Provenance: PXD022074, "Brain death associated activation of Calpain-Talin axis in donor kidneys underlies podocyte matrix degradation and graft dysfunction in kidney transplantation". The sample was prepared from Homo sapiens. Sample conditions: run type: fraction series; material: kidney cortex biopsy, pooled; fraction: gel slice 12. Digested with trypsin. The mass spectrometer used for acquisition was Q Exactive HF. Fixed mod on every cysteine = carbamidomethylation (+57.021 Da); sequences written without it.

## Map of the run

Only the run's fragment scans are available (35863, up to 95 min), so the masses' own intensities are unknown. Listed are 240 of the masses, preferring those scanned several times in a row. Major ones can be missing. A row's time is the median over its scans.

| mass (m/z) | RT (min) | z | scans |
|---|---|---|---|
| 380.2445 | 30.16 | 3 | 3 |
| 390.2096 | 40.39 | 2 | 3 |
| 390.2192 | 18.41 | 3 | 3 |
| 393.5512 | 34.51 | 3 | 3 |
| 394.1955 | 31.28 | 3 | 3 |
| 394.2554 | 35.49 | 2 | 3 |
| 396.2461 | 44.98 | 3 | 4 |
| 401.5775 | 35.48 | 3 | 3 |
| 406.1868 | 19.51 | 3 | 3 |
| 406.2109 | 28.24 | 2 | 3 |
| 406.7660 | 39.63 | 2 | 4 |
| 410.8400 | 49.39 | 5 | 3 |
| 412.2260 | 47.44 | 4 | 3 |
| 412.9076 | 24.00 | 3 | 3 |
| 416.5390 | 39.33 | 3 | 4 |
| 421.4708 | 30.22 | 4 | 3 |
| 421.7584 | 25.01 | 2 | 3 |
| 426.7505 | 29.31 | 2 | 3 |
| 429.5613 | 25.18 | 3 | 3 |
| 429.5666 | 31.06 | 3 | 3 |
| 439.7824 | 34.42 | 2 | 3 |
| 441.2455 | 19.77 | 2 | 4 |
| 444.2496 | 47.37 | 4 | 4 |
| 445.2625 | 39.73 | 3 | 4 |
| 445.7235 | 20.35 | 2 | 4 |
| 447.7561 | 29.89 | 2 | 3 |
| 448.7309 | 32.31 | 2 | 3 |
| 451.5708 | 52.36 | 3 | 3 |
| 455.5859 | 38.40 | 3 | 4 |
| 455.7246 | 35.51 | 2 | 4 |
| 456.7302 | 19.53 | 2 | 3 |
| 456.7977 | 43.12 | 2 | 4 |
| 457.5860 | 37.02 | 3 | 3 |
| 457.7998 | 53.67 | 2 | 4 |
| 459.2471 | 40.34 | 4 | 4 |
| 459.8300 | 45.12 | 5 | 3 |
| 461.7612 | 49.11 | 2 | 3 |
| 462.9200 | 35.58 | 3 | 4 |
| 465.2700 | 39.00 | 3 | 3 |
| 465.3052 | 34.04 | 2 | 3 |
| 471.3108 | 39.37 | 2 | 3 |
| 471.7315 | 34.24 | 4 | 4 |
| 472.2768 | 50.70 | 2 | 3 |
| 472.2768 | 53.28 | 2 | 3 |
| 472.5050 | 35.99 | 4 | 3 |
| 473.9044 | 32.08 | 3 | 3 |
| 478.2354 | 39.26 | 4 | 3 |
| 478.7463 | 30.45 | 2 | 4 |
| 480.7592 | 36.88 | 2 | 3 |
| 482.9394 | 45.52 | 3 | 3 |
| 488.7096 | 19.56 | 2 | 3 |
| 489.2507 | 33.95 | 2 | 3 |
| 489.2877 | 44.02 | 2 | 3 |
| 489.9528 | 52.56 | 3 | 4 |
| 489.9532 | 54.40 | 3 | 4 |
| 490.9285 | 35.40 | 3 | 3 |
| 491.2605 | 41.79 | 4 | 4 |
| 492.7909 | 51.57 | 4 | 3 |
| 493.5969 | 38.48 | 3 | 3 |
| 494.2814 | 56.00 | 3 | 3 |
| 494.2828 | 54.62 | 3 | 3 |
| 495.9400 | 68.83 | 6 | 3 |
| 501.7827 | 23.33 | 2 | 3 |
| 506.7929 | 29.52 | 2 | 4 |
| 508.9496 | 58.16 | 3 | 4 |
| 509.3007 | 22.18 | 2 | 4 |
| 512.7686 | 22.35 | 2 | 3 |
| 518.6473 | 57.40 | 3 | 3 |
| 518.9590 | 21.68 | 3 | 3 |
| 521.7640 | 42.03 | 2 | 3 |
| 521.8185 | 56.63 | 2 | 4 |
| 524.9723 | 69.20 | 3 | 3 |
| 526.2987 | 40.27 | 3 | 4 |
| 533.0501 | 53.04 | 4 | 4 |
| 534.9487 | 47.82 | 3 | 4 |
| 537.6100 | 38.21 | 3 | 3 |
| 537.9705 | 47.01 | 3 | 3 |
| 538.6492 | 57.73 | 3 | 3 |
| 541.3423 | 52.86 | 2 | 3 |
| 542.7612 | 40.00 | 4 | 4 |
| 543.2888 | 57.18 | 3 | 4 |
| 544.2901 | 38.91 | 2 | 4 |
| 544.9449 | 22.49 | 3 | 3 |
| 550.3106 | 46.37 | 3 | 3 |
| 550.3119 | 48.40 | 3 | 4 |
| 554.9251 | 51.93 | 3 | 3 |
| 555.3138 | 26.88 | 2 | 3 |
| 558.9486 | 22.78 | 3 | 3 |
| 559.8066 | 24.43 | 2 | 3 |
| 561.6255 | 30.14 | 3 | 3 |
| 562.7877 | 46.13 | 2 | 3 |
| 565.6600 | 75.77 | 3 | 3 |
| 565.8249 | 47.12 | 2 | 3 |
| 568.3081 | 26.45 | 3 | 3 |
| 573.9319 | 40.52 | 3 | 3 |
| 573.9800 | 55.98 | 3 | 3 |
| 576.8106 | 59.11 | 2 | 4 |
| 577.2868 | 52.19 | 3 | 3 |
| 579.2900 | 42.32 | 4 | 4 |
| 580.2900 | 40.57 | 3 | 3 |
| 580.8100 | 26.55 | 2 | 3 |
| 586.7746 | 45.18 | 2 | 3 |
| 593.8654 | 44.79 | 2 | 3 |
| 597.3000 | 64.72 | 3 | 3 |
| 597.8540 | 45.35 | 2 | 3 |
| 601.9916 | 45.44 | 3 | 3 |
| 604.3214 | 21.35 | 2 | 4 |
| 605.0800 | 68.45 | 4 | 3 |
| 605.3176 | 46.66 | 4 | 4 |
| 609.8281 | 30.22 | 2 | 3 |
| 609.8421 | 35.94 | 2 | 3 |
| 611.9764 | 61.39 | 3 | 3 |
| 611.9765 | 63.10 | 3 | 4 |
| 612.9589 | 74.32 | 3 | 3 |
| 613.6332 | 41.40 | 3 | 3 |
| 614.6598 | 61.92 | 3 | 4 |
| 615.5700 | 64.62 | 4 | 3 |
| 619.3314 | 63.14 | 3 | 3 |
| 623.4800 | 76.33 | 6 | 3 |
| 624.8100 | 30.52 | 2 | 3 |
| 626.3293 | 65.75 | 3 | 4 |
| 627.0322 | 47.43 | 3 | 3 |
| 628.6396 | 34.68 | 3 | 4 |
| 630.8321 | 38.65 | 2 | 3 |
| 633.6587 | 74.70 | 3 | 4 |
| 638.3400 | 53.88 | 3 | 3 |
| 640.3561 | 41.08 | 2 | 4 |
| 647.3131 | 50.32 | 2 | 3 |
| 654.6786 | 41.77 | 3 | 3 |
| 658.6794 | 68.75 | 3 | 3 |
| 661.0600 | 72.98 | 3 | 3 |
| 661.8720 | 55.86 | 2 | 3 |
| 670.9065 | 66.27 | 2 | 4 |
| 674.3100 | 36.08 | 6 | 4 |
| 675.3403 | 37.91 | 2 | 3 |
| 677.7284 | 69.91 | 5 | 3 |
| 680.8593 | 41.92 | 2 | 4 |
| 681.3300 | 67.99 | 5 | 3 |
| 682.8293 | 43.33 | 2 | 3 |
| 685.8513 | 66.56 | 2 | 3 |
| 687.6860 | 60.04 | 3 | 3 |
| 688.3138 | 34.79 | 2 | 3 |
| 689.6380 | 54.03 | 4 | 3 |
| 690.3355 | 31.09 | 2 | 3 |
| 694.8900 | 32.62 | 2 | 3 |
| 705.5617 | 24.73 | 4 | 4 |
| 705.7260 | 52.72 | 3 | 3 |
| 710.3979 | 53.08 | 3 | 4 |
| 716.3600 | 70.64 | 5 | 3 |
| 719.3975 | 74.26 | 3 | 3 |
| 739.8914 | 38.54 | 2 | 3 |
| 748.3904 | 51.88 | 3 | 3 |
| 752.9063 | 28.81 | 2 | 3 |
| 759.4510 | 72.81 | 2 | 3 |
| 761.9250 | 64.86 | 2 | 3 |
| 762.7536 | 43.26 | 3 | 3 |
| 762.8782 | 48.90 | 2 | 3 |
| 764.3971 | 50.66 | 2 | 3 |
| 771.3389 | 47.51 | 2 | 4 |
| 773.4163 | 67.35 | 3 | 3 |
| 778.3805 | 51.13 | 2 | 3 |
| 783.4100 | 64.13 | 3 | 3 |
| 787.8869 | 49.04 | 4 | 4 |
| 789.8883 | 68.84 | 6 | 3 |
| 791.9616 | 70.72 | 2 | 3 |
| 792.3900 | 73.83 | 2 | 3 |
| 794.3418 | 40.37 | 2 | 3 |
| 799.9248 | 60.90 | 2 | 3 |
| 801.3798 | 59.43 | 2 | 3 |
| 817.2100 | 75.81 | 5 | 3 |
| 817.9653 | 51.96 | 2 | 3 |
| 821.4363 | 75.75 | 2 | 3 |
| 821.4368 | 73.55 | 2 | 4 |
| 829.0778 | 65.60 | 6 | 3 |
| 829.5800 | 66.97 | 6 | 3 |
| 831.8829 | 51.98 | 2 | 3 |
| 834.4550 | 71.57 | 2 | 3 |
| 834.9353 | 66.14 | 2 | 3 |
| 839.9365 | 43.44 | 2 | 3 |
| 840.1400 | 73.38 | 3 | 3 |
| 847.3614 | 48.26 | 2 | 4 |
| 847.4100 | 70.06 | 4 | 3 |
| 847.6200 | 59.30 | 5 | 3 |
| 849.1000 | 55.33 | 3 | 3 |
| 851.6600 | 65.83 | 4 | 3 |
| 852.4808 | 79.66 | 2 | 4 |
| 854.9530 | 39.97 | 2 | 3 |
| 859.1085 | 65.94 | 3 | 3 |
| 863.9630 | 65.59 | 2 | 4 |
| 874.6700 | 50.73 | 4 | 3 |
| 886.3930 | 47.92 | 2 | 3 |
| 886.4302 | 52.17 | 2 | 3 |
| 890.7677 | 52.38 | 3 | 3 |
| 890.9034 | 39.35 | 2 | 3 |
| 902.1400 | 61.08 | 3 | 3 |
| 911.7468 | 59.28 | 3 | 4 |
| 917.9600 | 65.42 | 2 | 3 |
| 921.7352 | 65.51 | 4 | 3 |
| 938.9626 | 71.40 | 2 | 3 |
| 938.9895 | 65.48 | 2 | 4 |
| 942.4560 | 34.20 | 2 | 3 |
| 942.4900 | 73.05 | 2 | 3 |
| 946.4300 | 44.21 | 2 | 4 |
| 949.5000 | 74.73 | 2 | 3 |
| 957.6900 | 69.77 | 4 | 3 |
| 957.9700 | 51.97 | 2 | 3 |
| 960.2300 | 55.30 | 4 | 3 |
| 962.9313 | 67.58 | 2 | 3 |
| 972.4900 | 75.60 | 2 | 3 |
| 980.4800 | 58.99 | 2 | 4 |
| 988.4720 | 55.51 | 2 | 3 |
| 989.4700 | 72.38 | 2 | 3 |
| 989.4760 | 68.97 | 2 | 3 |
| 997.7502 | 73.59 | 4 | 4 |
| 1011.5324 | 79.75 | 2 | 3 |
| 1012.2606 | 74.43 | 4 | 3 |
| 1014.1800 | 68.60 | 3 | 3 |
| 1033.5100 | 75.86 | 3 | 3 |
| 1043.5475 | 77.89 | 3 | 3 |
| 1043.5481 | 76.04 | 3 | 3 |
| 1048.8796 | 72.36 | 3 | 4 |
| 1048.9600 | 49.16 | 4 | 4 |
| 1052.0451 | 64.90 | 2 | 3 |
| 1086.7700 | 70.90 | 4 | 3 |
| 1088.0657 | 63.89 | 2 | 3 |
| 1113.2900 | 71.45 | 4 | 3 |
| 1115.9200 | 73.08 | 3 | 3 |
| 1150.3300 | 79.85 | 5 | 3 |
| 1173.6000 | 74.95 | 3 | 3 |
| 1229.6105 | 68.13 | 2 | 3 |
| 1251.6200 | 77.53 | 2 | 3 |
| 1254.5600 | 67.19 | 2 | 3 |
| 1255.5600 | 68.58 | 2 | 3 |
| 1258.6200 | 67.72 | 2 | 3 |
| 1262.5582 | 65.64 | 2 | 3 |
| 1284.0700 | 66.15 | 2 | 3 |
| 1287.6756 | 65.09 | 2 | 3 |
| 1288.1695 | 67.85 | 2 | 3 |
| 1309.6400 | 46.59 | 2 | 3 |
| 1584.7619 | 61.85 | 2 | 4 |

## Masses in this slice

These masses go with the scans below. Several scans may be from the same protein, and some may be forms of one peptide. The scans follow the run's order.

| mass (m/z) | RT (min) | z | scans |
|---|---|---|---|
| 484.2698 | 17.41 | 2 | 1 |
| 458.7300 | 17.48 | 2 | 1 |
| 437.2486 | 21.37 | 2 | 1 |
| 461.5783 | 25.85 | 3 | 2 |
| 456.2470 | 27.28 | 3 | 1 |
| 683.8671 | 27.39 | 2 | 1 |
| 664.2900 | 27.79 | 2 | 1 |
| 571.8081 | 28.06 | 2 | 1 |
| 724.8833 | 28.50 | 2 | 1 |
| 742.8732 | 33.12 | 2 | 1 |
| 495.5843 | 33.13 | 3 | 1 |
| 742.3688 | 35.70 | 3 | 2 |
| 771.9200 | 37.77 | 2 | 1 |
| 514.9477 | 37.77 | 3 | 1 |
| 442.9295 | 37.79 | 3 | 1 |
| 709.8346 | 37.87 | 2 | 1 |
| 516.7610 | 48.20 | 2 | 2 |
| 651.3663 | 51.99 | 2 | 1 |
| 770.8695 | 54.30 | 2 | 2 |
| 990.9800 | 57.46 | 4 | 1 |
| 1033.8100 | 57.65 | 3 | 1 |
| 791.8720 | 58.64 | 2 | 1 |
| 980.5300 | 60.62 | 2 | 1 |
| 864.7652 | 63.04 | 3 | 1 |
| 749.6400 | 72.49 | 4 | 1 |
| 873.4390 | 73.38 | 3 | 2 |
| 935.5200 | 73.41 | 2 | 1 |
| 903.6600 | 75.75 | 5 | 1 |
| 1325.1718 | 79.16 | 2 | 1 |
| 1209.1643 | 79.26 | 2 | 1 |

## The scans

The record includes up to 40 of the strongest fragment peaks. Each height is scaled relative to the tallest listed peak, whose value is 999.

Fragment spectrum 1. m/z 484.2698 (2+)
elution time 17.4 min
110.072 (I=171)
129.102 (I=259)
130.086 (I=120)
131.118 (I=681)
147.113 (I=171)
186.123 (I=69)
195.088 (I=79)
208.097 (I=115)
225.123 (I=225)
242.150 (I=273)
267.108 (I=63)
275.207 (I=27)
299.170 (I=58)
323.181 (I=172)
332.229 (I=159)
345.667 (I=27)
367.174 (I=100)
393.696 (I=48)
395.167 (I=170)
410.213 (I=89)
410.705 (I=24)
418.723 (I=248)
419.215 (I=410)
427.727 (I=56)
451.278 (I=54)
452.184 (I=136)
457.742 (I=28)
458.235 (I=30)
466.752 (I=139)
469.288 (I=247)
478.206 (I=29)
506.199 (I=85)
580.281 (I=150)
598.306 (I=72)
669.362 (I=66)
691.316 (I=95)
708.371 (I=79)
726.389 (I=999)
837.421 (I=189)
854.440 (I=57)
Candidate peptides: {"LQGAEHGKK": "99%"}
Peaks accounted for: 147.11 is y1, 275.21 is y2, 332.23 is y3, 469.29 is y4, 669.36 is y6, 726.39 is y7, 854.44 is y8, 427.73 is y8^2+, 242.15 is b2, 299.17 is b3, 129.10 is y1-18, 130.09 is y1-17, 451.28 is y4-18, 708.37 is y7-18, 837.42 is y8-17, 418.72 is y8-18^2+, 419.22 is y8-17^2+, 225.12 is b2-17, 186.12 is int(GK), 195.09 is int(HG), 267.11 is int(EH), 323.18 is int(HGK), 395.17 is int(GAEH), 110.07 is imm H

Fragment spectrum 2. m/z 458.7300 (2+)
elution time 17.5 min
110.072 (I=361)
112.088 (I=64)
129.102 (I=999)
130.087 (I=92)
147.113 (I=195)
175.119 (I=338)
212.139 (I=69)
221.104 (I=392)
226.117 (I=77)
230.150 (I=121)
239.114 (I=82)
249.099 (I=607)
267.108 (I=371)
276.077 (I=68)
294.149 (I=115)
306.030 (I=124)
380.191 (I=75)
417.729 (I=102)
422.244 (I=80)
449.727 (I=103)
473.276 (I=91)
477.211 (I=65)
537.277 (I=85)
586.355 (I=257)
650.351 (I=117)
Candidate peptides: {"EHIDKM(ox)K": "90%"}
Peaks accounted for: 147.11 is y1, 294.15 is y2, 422.24 is y3, 537.28 is y4, 650.35 is y5, 267.11 is b2, 380.19 is b3, 129.10 is y1-18, 130.09 is y1-17, 230.15 is y2-64, 473.28 is y4-64, 586.36 is y5-64, 249.10 is b2-18, 477.21 is b4-18, 239.11 is a2, 449.73 is parent-18^2+, 110.07 is imm H

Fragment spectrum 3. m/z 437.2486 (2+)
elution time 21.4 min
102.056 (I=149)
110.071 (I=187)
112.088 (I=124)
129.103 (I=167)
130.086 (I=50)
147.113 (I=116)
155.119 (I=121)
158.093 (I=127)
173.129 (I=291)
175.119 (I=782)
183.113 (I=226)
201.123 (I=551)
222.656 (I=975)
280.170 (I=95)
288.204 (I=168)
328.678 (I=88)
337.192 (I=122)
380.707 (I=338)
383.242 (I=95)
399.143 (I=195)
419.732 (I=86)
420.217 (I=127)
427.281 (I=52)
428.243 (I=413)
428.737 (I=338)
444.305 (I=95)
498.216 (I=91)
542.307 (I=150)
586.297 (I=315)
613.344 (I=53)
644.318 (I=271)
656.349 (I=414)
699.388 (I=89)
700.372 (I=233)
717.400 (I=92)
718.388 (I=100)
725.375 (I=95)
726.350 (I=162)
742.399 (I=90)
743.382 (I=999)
Candidate peptides: {"LSNDRIR": "99%"}
Peaks accounted for: 175.12 is y1, 288.20 is y2, 444.31 is y3, 280.17 is y4^2+, 337.19 is y5^2+, 380.71 is y6^2+, 201.12 is b2, 586.30 is b5, 158.09 is y1-17, 427.28 is y3-17, 542.31 is y4-17, 656.35 is y5-17, 328.68 is y5-17^2+, 742.40 is y6-18, 743.38 is y6-17, 183.11 is b2-18, 173.13 is a2, 428.24 is parent-18^2+, 428.74 is parent-17^2+, 112.09 is imm R-17

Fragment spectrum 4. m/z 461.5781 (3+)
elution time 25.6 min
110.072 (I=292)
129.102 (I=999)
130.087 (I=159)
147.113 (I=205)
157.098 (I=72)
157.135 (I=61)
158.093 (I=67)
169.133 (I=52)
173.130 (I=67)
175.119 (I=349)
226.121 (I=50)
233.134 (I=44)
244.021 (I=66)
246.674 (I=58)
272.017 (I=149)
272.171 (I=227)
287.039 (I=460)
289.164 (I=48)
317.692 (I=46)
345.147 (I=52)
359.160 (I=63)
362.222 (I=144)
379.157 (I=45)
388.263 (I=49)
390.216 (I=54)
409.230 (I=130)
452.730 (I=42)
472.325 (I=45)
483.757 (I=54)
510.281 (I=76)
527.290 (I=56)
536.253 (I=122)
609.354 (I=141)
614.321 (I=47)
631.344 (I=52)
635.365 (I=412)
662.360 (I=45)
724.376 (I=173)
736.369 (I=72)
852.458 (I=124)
Candidate peptides: {"GVM(ox)INKDVTHPR": "99%"}
Peaks accounted for: 175.12 is y1, 272.17 is y2, 409.23 is y3, 510.28 is y4, 609.35 is y5, 724.38 is y6, 852.46 is y7, 483.76 is y8^2+, 157.10 is b2, 158.09 is y1-17, 129.10 is a2, 110.07 is imm H

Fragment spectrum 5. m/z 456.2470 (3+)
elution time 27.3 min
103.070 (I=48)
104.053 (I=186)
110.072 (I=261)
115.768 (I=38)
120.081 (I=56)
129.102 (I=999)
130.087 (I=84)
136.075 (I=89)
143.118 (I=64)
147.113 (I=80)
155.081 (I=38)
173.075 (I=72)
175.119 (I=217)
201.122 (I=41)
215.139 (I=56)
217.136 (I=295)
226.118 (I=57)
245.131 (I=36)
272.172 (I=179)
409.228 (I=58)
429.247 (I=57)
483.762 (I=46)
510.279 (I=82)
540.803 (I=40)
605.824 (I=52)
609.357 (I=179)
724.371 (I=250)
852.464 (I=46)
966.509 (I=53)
Compared with scan 4, the neutral mass is about 15.99 Da lighter. The peaks in common include that scan's y1, y2, y3, y4, y5, y6, y7 and y8^2+.
Candidate peptides: {"GVMINKDVTHPR": "99%"}
Peaks accounted for: 175.12 is y1, 272.17 is y2, 409.23 is y3, 510.28 is y4, 609.36 is y5, 724.37 is y6, 852.46 is y7, 966.51 is y8, 483.76 is y8^2+, 605.82 is y10^2+, 129.10 is a2, 201.12 is int(VT), 217.14 is int(MI-28), 245.13 is int(MI), 104.05 is imm M, 110.07 is imm H

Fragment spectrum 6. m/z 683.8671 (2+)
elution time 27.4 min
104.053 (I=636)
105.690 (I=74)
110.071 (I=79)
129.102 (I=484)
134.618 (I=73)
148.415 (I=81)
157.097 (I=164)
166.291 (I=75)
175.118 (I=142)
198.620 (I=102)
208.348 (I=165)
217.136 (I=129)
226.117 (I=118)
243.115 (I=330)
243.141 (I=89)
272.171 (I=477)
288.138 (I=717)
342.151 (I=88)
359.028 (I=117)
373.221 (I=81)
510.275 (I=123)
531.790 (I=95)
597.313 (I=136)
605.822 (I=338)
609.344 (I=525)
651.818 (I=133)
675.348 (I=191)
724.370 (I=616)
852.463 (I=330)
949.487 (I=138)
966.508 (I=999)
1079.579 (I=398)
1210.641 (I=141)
Same neutral mass as scan 5, at another charge and at about the same time. Recurring here: scan 5's y1, y2, y4, y5, y6, y7, y8 and y10^2+.
Candidate peptides: {"GVMINKDVTHPR": "99%"}
Peaks accounted for: 175.12 is y1, 272.17 is y2, 510.28 is y4, 609.34 is y5, 724.37 is y6, 852.46 is y7, 966.51 is y8, 1079.58 is y9, 1210.64 is y10, 605.82 is y10^2+, 157.10 is b2, 288.14 is b3, 949.49 is y8-17, 531.79 is y9-17^2+, 597.31 is y10-17^2+, 129.10 is a2, 675.35 is parent-17^2+, 104.05 is imm M, 110.07 is imm H

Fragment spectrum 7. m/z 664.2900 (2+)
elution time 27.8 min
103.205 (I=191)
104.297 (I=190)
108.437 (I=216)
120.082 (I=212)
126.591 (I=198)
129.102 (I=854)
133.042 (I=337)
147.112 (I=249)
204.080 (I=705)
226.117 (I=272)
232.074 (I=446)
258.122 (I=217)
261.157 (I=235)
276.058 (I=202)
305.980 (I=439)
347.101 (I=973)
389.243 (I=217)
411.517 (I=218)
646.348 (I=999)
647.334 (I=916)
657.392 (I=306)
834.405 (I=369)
Candidate peptides: {"CADFGMAADKNK": "99%"}
Peaks accounted for: 147.11 is y1, 261.16 is y2, 389.24 is y3, 646.35 is y6, 834.41 is y8, 232.07 is b2, 347.10 is b3, 129.10 is y1-18, 133.04 is a1, 204.08 is a2, 120.08 is imm F

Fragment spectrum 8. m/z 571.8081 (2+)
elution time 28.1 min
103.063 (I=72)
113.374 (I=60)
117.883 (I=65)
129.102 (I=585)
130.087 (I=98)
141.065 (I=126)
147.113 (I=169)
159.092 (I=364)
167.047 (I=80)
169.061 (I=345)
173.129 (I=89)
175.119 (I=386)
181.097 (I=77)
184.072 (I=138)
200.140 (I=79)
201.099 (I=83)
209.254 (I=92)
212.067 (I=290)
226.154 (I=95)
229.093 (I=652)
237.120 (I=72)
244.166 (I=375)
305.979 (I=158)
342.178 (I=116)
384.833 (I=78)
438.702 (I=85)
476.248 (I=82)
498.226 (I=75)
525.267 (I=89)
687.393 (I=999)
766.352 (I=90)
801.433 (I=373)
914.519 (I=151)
Candidate peptides: {"NNLNPTWKR": "98%"}
Peaks accounted for: 175.12 is y1, 687.39 is y5, 801.43 is y6, 914.52 is y7, 229.09 is b2, 342.18 is b3, 212.07 is b2-17, 201.10 is a2, 159.09 is imm W

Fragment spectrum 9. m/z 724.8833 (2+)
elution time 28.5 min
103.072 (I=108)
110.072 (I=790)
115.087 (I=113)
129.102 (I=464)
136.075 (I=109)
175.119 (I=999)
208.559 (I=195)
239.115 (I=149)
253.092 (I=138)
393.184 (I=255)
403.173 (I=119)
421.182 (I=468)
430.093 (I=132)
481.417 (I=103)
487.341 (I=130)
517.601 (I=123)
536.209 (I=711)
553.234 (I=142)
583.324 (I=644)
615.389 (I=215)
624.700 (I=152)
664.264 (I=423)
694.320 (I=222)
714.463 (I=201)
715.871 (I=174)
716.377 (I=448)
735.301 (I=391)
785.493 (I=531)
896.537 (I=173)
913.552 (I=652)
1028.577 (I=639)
Candidate peptides: {"(pyro)-QATHDQAVQALKR": "99%"}
Peaks accounted for: 175.12 is y1, 487.34 is y4, 615.39 is y5, 714.46 is y6, 785.49 is y7, 913.55 is y8, 1028.58 is y9, 583.32 is y10^2+, 421.18 is b4, 536.21 is b5, 664.26 is b6, 735.30 is b7, 896.54 is y8-17, 403.17 is b4-18, 393.18 is a4, 715.87 is parent-18^2+, 716.38 is parent-17^2+, 239.12 is int(TH), 253.09 is int(HD), 110.07 is imm H

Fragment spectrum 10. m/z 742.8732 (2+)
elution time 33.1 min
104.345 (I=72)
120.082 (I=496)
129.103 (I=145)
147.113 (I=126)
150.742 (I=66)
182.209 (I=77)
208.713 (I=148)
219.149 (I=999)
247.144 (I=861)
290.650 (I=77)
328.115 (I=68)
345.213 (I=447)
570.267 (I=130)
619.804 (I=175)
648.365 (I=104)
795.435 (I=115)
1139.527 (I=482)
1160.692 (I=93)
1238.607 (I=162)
Candidate peptides: {"VFVGGDDFKSGQTK": "90%"}
Peaks accounted for: 147.11 is y1, 648.37 is y6, 795.44 is y7, 1139.53 is y11, 570.27 is y11^2+, 1238.61 is y12, 619.80 is y12^2+, 247.14 is b2, 129.10 is y1-18, 219.15 is a2, 120.08 is imm F

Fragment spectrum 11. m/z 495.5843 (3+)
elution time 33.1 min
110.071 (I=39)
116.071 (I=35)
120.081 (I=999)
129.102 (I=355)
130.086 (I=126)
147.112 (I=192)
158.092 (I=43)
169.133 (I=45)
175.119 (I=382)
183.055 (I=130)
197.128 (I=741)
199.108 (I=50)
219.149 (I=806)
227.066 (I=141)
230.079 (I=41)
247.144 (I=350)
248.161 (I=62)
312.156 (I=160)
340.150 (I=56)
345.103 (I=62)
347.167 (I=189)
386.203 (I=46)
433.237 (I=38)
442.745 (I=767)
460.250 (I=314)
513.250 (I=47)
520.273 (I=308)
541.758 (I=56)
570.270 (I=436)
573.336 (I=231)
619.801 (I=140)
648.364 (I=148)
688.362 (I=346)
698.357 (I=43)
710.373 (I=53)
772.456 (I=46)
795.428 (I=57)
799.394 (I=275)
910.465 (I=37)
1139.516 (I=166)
Same neutral mass as scan 10, in a different charge state and at about the same time. Recurring here: that scan's b2, y1, y6, y7, y11, y11^2+ and y12^2+.
Candidate peptides: {"VFVGGDDFKSGQTK": "99%"}
Peaks accounted for: 147.11 is y1, 248.16 is y2, 433.24 is y4, 520.27 is y5, 648.36 is y6, 795.43 is y7, 910.47 is y8, 513.25 is y9^2+, 541.76 is y10^2+, 1139.52 is y11, 570.27 is y11^2+, 619.80 is y12^2+, 247.14 is b2, 460.25 is b5, 129.10 is y1-18, 130.09 is y1-17, 116.07 is y2-17^2+, 219.15 is a2, 230.08 is int(GGD), 345.10 is int(GGDD), 120.08 is imm F

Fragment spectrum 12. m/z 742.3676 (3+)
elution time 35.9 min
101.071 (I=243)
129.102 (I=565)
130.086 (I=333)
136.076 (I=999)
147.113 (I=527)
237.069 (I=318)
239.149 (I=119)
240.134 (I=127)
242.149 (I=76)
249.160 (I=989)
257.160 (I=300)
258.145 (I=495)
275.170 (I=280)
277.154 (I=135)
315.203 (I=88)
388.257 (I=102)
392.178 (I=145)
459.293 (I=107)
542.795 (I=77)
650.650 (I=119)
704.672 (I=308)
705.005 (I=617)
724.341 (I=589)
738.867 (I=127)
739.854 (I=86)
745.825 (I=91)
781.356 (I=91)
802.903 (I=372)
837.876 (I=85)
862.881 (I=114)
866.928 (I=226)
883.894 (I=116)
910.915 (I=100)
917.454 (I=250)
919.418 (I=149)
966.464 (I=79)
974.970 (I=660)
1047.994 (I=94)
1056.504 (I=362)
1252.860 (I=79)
Candidate peptides: {"IYDTQKEMDREASQAALQK": "99%"}
Peaks accounted for: 147.11 is y1, 275.17 is y2, 388.26 is y3, 459.29 is y4, 738.87 is y13^2+, 802.90 is y14^2+, 866.93 is y15^2+, 917.45 is y16^2+, 974.97 is y17^2+, 1056.50 is y18^2+, 704.67 is y18^3+, 277.15 is b2, 392.18 is b3, 883.89 is b15^2+, 919.42 is b16^2+, 129.10 is y1-18, 130.09 is y1-17, 257.16 is y2-18, 258.15 is y2-17, 542.80 is y10-17^2+, 966.46 is y17-17^2+, 1047.99 is y18-17^2+, 910.92 is b16-17^2+, 249.16 is a2, 242.15 is int(LQ), 101.07 is imm Q, 136.08 is imm Y, 705.01 is y18^3+ 13C

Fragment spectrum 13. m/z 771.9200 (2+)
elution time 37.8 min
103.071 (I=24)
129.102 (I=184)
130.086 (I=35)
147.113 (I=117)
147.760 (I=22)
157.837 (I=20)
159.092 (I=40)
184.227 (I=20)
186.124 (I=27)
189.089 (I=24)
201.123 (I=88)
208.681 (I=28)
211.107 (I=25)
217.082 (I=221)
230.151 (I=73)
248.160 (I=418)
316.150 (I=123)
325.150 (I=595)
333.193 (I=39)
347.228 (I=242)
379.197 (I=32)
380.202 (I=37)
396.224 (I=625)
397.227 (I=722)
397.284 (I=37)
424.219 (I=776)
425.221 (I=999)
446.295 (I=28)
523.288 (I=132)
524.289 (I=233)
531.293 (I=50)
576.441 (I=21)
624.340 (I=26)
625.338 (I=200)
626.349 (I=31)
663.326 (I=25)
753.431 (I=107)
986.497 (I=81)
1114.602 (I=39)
Candidate peptides: {"SEVIKNNLNPTWK": "90%"}
Peaks accounted for: 147.11 is y1, 333.19 is y2, 531.29 is y4, 986.50 is y8, 1114.60 is y9, 217.08 is b2, 316.15 is b3, 129.10 is y1-18, 130.09 is y1-17, 189.09 is a2, 159.09 is imm W

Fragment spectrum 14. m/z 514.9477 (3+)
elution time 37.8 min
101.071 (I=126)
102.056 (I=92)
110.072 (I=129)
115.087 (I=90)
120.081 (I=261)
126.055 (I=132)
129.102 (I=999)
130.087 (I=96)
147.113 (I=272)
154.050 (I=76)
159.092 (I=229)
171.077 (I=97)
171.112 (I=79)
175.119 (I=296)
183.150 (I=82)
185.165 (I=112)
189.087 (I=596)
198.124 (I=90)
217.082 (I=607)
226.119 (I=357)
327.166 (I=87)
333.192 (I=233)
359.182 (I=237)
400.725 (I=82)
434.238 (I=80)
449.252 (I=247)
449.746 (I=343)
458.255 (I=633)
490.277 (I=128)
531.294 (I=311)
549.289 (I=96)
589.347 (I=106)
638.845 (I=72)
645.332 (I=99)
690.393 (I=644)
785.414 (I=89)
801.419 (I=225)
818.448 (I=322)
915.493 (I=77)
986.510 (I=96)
Same neutral mass as scan 13, at another charge and at about the same time. The peaks in common include scan 13's b2, y1, y2, y4 and y8.
Candidate peptides: {"SEVIKNNLNPTWK": "99%"}
Peaks accounted for: 147.11 is y1, 333.19 is y2, 434.24 is y3, 531.29 is y4, 645.33 is y5, 986.51 is y8, 217.08 is b2, 785.41 is b7, 449.75 is b8^2+, 129.10 is y1-18, 130.09 is y1-17, 549.29 is y9-17^2+, 189.09 is a2, 102.06 is imm E, 159.09 is imm W

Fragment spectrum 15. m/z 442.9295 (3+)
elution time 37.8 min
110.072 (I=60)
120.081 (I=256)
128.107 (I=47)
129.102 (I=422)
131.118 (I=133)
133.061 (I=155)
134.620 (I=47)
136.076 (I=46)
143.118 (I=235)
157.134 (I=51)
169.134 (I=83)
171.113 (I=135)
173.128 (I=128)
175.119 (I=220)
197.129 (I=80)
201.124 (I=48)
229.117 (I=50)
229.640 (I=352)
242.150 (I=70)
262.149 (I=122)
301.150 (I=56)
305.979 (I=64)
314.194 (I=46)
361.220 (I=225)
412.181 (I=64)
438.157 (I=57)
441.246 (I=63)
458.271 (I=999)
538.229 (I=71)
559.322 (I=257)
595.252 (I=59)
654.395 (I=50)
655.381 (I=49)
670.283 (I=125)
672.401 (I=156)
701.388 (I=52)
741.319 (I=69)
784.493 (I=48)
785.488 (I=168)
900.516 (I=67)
Candidate peptides: {"IQGKDLLTPVSR": "99%"}
Peaks accounted for: 175.12 is y1, 262.15 is y2, 361.22 is y3, 458.27 is y4, 229.64 is y4^2+, 559.32 is y5, 672.40 is y6, 785.49 is y7, 900.52 is y8, 242.15 is b2, 655.38 is b6, 441.25 is y4-17, 654.40 is y6-18, 169.13 is int(PV-28), 197.13 is int(PV), 201.12 is int(DL-28), 229.12 is int(DL), 301.15 is int(GKD)

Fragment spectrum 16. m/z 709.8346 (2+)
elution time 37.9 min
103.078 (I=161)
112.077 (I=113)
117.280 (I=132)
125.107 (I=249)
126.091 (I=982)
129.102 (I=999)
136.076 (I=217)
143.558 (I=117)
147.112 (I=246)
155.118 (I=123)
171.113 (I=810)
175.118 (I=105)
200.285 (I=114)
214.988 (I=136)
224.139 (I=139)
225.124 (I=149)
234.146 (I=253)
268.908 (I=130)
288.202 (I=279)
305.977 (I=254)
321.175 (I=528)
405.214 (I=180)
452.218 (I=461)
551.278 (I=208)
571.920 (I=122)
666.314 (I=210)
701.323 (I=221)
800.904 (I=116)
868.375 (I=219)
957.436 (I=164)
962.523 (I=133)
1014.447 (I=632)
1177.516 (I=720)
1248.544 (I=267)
Candidate peptides: {"(ac)-KAYGGAYDVMSSK": "90%"}
Peaks accounted for: 147.11 is y1, 234.15 is y2, 321.18 is y3, 452.22 is y4, 551.28 is y5, 666.31 is y6, 957.44 is y9, 1014.45 is y10, 1177.52 is y11, 1248.54 is y12, 171.11 is b1, 405.21 is b3, 868.38 is b8, 129.10 is y1-18, 224.14 is b2-18, 225.12 is b2-17, 701.32 is parent-17^2+, 136.08 is imm Y

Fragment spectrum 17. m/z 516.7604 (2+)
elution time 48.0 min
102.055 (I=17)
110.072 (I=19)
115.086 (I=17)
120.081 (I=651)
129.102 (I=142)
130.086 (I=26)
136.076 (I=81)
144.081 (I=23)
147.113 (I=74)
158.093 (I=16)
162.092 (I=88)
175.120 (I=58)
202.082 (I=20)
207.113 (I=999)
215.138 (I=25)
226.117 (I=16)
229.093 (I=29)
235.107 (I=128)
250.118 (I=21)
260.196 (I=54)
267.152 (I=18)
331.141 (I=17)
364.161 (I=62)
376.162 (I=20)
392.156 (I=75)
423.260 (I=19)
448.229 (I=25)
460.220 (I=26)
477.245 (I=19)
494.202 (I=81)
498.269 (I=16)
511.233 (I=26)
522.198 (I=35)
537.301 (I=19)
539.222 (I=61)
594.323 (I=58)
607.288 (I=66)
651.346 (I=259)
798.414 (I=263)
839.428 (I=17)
Candidate peptides: {"SFFGGNYIK": "99%"}
Peaks accounted for: 147.11 is y1, 260.20 is y2, 423.26 is y3, 537.30 is y4, 594.32 is y5, 651.35 is y6, 798.41 is y7, 235.11 is b2, 129.10 is y1-18, 130.09 is y1-17, 364.16 is b3-18, 207.11 is a2, 229.09 is int(GGN), 376.16 is int(FGGN), 392.16 is int(GGNY), 120.08 is imm F, 136.08 is imm Y

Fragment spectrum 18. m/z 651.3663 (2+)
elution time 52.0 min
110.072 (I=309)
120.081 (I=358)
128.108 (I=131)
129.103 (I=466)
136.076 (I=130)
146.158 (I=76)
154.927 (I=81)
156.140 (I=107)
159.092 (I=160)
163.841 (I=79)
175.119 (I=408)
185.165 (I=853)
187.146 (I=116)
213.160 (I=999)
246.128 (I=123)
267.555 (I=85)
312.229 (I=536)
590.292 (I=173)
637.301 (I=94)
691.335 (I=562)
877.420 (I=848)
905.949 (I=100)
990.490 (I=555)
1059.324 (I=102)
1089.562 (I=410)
Candidate peptides: {"VIVLWTANTER": "99%"}
Peaks accounted for: 175.12 is y1, 590.29 is y5, 691.34 is y6, 877.42 is y7, 990.49 is y8, 1089.56 is y9, 213.16 is b2, 312.23 is b3, 185.17 is a2, 159.09 is imm W

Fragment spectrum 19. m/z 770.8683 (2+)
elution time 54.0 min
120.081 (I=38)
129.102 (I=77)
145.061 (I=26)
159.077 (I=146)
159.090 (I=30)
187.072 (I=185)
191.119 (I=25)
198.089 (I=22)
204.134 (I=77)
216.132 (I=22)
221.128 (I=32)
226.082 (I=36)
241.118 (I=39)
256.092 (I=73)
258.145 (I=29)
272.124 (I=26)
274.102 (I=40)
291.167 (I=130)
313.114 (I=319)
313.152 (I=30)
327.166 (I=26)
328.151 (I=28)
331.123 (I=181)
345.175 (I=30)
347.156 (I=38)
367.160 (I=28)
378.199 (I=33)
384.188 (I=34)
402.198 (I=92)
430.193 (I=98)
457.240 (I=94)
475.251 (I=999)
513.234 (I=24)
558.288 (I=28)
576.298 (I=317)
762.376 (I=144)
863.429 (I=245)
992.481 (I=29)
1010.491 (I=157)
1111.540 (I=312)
Candidate peptides: {"DASGVTFTWTPSSGK": "99%"}
Peaks accounted for: 204.13 is y2, 291.17 is y3, 378.20 is y4, 475.25 is y5, 576.30 is y6, 762.38 is y7, 863.43 is y8, 1010.49 is y9, 1111.54 is y10, 187.07 is b2, 274.10 is b3, 331.12 is b4, 430.19 is b5, 129.10 is y1-18, 457.24 is y5-18, 558.29 is y6-18, 992.48 is y9-18, 256.09 is b3-18, 313.11 is b4-18, 513.23 is b6-18, 159.08 is a2, 402.20 is a5, 145.06 is int(SG), 258.15 is int(GVT), 272.12 is int(PSS), 345.18 is int(SGVT), 120.08 is imm F, 159.09 is imm W

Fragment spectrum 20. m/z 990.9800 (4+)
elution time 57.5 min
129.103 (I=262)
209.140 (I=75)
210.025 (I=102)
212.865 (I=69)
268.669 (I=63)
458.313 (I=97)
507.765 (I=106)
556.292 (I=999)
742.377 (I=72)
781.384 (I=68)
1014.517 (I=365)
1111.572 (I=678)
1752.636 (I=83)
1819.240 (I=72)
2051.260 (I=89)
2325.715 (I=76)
Candidate peptides: {"QNVHAHLQGTKDSYSAICSTAQRMYQSLEHELQK at M+2": "40%", "QN(deam)VHAHLQGTKDSYSAICSTAQRMYQSLEHELQK at M+1": "10%"}
Peaks accounted for (best match): 1111.57 is y9, 556.29 is y9^2+, 781.38 is y12^2+, 129.10 is y1-18

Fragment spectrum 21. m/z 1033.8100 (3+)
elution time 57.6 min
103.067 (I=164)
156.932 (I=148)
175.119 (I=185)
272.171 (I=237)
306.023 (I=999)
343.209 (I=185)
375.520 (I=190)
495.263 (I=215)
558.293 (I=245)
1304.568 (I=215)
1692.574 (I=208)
Candidate peptides: {"AWEVNKGTN(deam)CVTSYLADCETQLSQAPR": "20%", "AWEVN(deam)KGTNCVTSYLADCETQLSQAPR": "20%", "AWEVNKGTNCVTSYLADCETQLSQAPR at M+1": "15%"}
Peaks accounted for (best match): 175.12 is y1, 272.17 is y2, 343.21 is y3, 558.29 is y5, 1304.57 is y11

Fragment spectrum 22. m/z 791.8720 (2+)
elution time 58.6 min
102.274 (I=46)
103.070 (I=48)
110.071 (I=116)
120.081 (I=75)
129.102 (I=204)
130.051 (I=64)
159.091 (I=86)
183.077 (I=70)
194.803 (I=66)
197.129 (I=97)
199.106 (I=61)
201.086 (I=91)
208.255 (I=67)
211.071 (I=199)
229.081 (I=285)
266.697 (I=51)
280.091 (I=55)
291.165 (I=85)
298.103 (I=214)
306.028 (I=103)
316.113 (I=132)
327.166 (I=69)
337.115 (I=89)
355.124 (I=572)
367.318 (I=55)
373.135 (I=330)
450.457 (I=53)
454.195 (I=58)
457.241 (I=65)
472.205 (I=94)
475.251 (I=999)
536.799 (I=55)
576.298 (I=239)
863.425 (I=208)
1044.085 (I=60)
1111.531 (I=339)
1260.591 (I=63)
Compared with scan 19, the neutral mass is about 42.01 Da heavier. Shared peaks include scan 19's y3, y5, y6, y8 and y10. Shifted by that mass: scan 19's b2 to 229.08, b3 to 316.11, b4 to 373.14, b5 to 472.21.
Candidate peptides: {"(ac)-DASGVTFTWTPSSGK": "85%"}
Peaks accounted for: 291.17 is y3, 475.25 is y5, 576.30 is y6, 863.43 is y8, 1111.53 is y10, 229.08 is b2, 316.11 is b3, 373.14 is b4, 472.21 is b5, 129.10 is y1-18, 457.24 is y5-18, 211.07 is b2-18, 298.10 is b3-18, 355.12 is b4-18, 454.20 is b5-18, 130.05 is a1, 201.09 is a2, 199.11 is int(TP), 120.08 is imm F, 159.09 is imm W

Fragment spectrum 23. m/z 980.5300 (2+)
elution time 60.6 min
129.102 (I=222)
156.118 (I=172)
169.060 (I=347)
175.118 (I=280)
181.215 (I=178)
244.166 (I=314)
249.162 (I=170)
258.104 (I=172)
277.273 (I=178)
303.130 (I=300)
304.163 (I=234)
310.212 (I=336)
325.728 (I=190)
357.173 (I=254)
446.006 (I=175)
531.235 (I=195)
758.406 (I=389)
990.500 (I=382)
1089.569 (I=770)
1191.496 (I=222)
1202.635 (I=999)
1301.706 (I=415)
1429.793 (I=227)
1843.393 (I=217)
Relative to scan 18, the neutral mass is about 658.33 Da heavier. The peaks in common include that scan's y1, y8 and y9.
Candidate peptides: {"SSAGLDKVIVLWTANTER": "90%"}
Peaks accounted for: 175.12 is y1, 304.16 is y2, 990.50 is y8, 1089.57 is y9, 1202.64 is y10, 1301.71 is y11, 1429.79 is y12, 303.13 is b4, 531.24 is b6, 758.41 is b8, 357.17 is int(AGLD)

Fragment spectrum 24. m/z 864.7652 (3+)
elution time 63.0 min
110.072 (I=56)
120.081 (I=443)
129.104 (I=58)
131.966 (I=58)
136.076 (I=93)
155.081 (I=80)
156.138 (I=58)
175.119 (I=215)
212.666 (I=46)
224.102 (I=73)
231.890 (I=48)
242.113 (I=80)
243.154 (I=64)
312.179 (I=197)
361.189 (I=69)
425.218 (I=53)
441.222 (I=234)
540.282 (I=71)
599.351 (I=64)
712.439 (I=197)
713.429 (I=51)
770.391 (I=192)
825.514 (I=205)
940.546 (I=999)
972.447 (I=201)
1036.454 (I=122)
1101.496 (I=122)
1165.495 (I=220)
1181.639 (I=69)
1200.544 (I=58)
Candidate peptides: {"ERISLLLDPGSFVESDM(ox)FVEHR": "99%"}
Peaks accounted for: 175.12 is y1, 312.18 is y2, 441.22 is y3, 540.28 is y4, 1036.45 is y8, 1165.50 is y9, 599.35 is b5, 712.44 is b6, 825.51 is b7, 940.55 is b8, 1181.64 is b11, 770.39 is y6-64, 1101.50 is y9-64, 155.08 is int(PG), 224.10 is int(PGS-18), 242.11 is int(PGS), 110.07 is imm H, 120.08 is imm F

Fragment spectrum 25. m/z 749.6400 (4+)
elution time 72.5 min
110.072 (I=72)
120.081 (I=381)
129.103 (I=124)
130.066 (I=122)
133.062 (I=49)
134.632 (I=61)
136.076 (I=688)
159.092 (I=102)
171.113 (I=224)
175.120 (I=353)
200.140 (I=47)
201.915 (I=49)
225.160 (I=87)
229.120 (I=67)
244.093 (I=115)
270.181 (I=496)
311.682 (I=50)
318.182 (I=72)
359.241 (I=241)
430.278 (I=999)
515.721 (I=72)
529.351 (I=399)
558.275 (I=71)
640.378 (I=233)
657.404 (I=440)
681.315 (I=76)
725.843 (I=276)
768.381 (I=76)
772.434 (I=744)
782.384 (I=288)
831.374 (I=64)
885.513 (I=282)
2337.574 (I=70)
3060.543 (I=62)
Candidate peptides: {"LGVLGFFSTGDKHATGNWGYLDQVAALR at M+2": "80%", "LGVLGFFSTGDKHATGN(deam)WGYLDQVAALR at M+1": "10%"}
Peaks accounted for (best match): 175.12 is y1, 359.24 is y3, 430.28 is y4, 529.35 is y5, 657.40 is y6, 772.43 is y7, 885.51 is y8, 171.11 is b2, 270.18 is b3, 640.38 is y6-17, 229.12 is int(LD), 244.09 is int(DQ), 318.18 is int(LGF), 110.07 is imm H, 120.08 is imm F, 136.08 is imm Y, 159.09 is imm W

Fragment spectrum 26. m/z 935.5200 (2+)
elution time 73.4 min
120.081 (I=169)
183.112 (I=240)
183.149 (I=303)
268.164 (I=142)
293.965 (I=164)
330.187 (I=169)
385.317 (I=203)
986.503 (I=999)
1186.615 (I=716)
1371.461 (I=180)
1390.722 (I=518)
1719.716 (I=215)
Candidate peptides: {"VGLPIGFSLPDCLQVVR": "60%"}
Peaks accounted for: 986.50 is y8, 1186.62 is y10, 1390.72 is y12, 268.16 is int(GLP), 120.08 is imm F

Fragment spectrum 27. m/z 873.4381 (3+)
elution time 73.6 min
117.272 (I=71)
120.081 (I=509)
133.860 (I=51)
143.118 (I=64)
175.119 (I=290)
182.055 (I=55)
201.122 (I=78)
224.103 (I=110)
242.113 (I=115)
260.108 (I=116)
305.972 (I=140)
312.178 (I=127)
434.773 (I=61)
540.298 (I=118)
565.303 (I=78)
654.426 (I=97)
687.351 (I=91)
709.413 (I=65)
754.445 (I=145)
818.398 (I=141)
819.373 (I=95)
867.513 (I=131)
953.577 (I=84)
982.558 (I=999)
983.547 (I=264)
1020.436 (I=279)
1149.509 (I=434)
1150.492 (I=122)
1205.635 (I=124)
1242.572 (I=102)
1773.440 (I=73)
Candidate peptides: unidentified

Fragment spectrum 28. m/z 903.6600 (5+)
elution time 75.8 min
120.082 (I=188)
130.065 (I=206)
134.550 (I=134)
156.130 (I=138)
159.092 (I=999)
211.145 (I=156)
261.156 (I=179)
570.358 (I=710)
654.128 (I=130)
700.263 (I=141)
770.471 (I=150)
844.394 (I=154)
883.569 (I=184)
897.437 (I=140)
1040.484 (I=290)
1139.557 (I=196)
Candidate peptides: {"ALHDEEATIIHHYAFSENPTVFKYPDFAAGWALSIPLVNK at M+2": "35%", "ALHDEEATIIHHYAFSEN(deam)PTVFKYPDFAAGWALSIPLVNK at M+1": "20%"}
Peaks accounted for (best match): 261.16 is y2, 570.36 is y5, 770.47 is y7, 883.57 is y8, 211.15 is int(IP), 120.08 is imm F, 159.09 is imm W

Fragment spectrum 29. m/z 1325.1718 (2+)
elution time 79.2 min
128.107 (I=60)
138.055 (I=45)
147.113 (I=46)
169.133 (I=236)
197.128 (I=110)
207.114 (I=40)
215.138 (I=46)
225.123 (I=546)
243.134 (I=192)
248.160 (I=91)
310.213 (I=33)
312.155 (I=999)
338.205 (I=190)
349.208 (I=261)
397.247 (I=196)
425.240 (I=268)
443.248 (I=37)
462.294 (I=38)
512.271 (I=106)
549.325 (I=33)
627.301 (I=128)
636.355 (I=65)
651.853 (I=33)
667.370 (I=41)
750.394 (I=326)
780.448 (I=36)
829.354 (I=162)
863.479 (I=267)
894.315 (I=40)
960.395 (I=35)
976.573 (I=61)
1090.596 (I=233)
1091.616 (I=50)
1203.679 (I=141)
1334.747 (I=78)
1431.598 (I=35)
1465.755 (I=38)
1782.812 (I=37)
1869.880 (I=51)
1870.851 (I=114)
Candidate peptides: {"(ac)-ISIPVDISDSDMMLNIINSSITTK": "80%"}
Peaks accounted for: 147.11 is y1, 248.16 is y2, 349.21 is y3, 462.29 is y4, 549.33 is y5, 636.36 is y6, 750.39 is y7, 863.48 is y8, 976.57 is y9, 1090.60 is y10, 1203.68 is y11, 1334.75 is y12, 1465.76 is y13, 1869.88 is y17, 243.13 is b2, 667.37 is b6, 780.45 is b7, 225.12 is b2-18, 338.21 is b3-18, 128.11 is a1, 215.14 is a2, 169.13 is int(PV-28), 197.13 is int(PV), 310.21 is int(IPV), 312.16 is int(PVD), 397.25 is int(SIPV), 425.24 is int(IPVD), 512.27 is int(PVDIS), 627.30 is int(PVDISD)

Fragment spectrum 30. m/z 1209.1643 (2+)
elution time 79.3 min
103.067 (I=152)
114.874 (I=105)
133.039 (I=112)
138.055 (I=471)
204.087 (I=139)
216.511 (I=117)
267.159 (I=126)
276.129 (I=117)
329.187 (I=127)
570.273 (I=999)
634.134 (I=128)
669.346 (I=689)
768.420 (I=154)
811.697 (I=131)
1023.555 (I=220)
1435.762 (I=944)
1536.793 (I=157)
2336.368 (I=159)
Candidate peptides: {"(ac)-ALDLDVVLTPMLAPALDLNAPGR": "35%"}
Peaks accounted for: 329.19 is y3, 1023.56 is y10, 1435.76 is y14, 1536.79 is y15, 570.27 is b5, 669.35 is b6, 768.42 is b7

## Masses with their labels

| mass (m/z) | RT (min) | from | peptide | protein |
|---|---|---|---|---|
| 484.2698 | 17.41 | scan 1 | LQGAEHGKK | DYNC1LI2 |
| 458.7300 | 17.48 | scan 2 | EHIDKM(ox)K | DYNC1LI2 |
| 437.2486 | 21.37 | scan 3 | LSNDRIR | AGT |
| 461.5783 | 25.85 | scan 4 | GVM(ox)INKDVTHPR | CCT3 |
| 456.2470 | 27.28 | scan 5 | GVMINKDVTHPR | CCT3 |
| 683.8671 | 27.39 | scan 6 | GVMINKDVTHPR | CCT3 |
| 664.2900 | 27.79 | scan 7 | CADFGMAADKNK | PCCB |
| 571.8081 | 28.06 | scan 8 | NNLNPTWKR | CPNE1 |
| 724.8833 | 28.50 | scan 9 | (pyro)-QATHDQAVQALKR | SNTB2 |
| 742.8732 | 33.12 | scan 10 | VFVGGDDFKSGQTK | ISYNA1 |
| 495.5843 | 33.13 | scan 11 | VFVGGDDFKSGQTK | ISYNA1 |
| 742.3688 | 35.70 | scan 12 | IYDTQKEMDREASQAALQK | CES2 |
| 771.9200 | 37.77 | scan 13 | SEVIKNNLNPTWK | CPNE1 |
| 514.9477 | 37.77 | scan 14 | SEVIKNNLNPTWK | CPNE1 |
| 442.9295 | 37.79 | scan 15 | IQGKDLLTPVSR | FTO |
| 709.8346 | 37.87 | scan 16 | (ac)-KAYGGAYDVMSSK | PCCB |
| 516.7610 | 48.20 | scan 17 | SFFGGNYIK | CES2 |
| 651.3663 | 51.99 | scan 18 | VIVLWTANTER | ISYNA1 |
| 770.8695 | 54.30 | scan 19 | DASGVTFTWTPSSGK | IGHA1 |
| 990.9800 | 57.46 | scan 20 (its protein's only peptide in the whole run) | QNVHAHLQGTKDSYSAICSTAQRMYQSLEHELQK at M+2 (only a guess) | SYNE1, if the peptide is right (rests on one peptide) |
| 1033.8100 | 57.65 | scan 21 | AWEVNKGTN(deam)CVTSYLADCETQLSQAPR (only a guess) | FAAH, if the peptide is right |
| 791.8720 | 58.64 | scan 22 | (ac)-DASGVTFTWTPSSGK | IGHA1 |
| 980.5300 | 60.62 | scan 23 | SSAGLDKVIVLWTANTER | ISYNA1 |
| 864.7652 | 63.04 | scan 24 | ERISLLLDPGSFVESDM(ox)FVEHR | PCCB |
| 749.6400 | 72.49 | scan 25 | LGVLGFFSTGDKHATGNWGYLDQVAALR at M+2 (uncertain) | CES2 |
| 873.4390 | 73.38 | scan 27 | unknown | - |
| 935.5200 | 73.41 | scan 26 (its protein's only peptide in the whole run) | VGLPIGFSLPDCLQVVR (uncertain) | UBAP1, if the peptide is right (rests on one peptide) |
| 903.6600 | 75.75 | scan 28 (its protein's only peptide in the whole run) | ALHDEEATIIHHYAFSENPTVFKYPDFAAGWALSIPLVNK at M+2 (only a guess) | B3GLCT, if the peptide is right (rests on one peptide) |
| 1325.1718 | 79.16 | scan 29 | (ac)-ISIPVDISDSDMMLNIINSSITTK (uncertain) | CCT3, if the peptide is right |
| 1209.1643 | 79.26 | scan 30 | (ac)-ALDLDVVLTPMLAPALDLNAPGR (only a guess) | FAAH, if the peptide is right |

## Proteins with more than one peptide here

- Scans 1 and 2: 2 peptides of Cytoplasmic dynein 1 light intermediate chain 2 (DYNC1LI2, O43237). These scans cover residues 74-82 and 158-164 of its 492 residues.
- Scans 7, 16 and 24: 3 peptides of Propionyl-CoA carboxylase beta chain, mitochondrial (PCCB, P05166). These scans cover residues 68-101 and 433-445 of its 539 residues.
- Scans 8, 13 and 14: 2 peptides of Copine-1 (CPNE1, Q99829). These scans cover residues 178-191 of its 537 residues.
- Scans 10, 11, 18 and 23: 3 peptides of Inositol-3-phosphate synthase 1 (ISYNA1, Q9NPH2). These scans cover residues 216-233 and 297-310 of its 558 residues.
- Scans 12, 17 and 25: 3 peptides of Cocaine esterase (CES2, O00748). These scans cover residues 179-206, 356-374 and 467-475 of its 559 residues.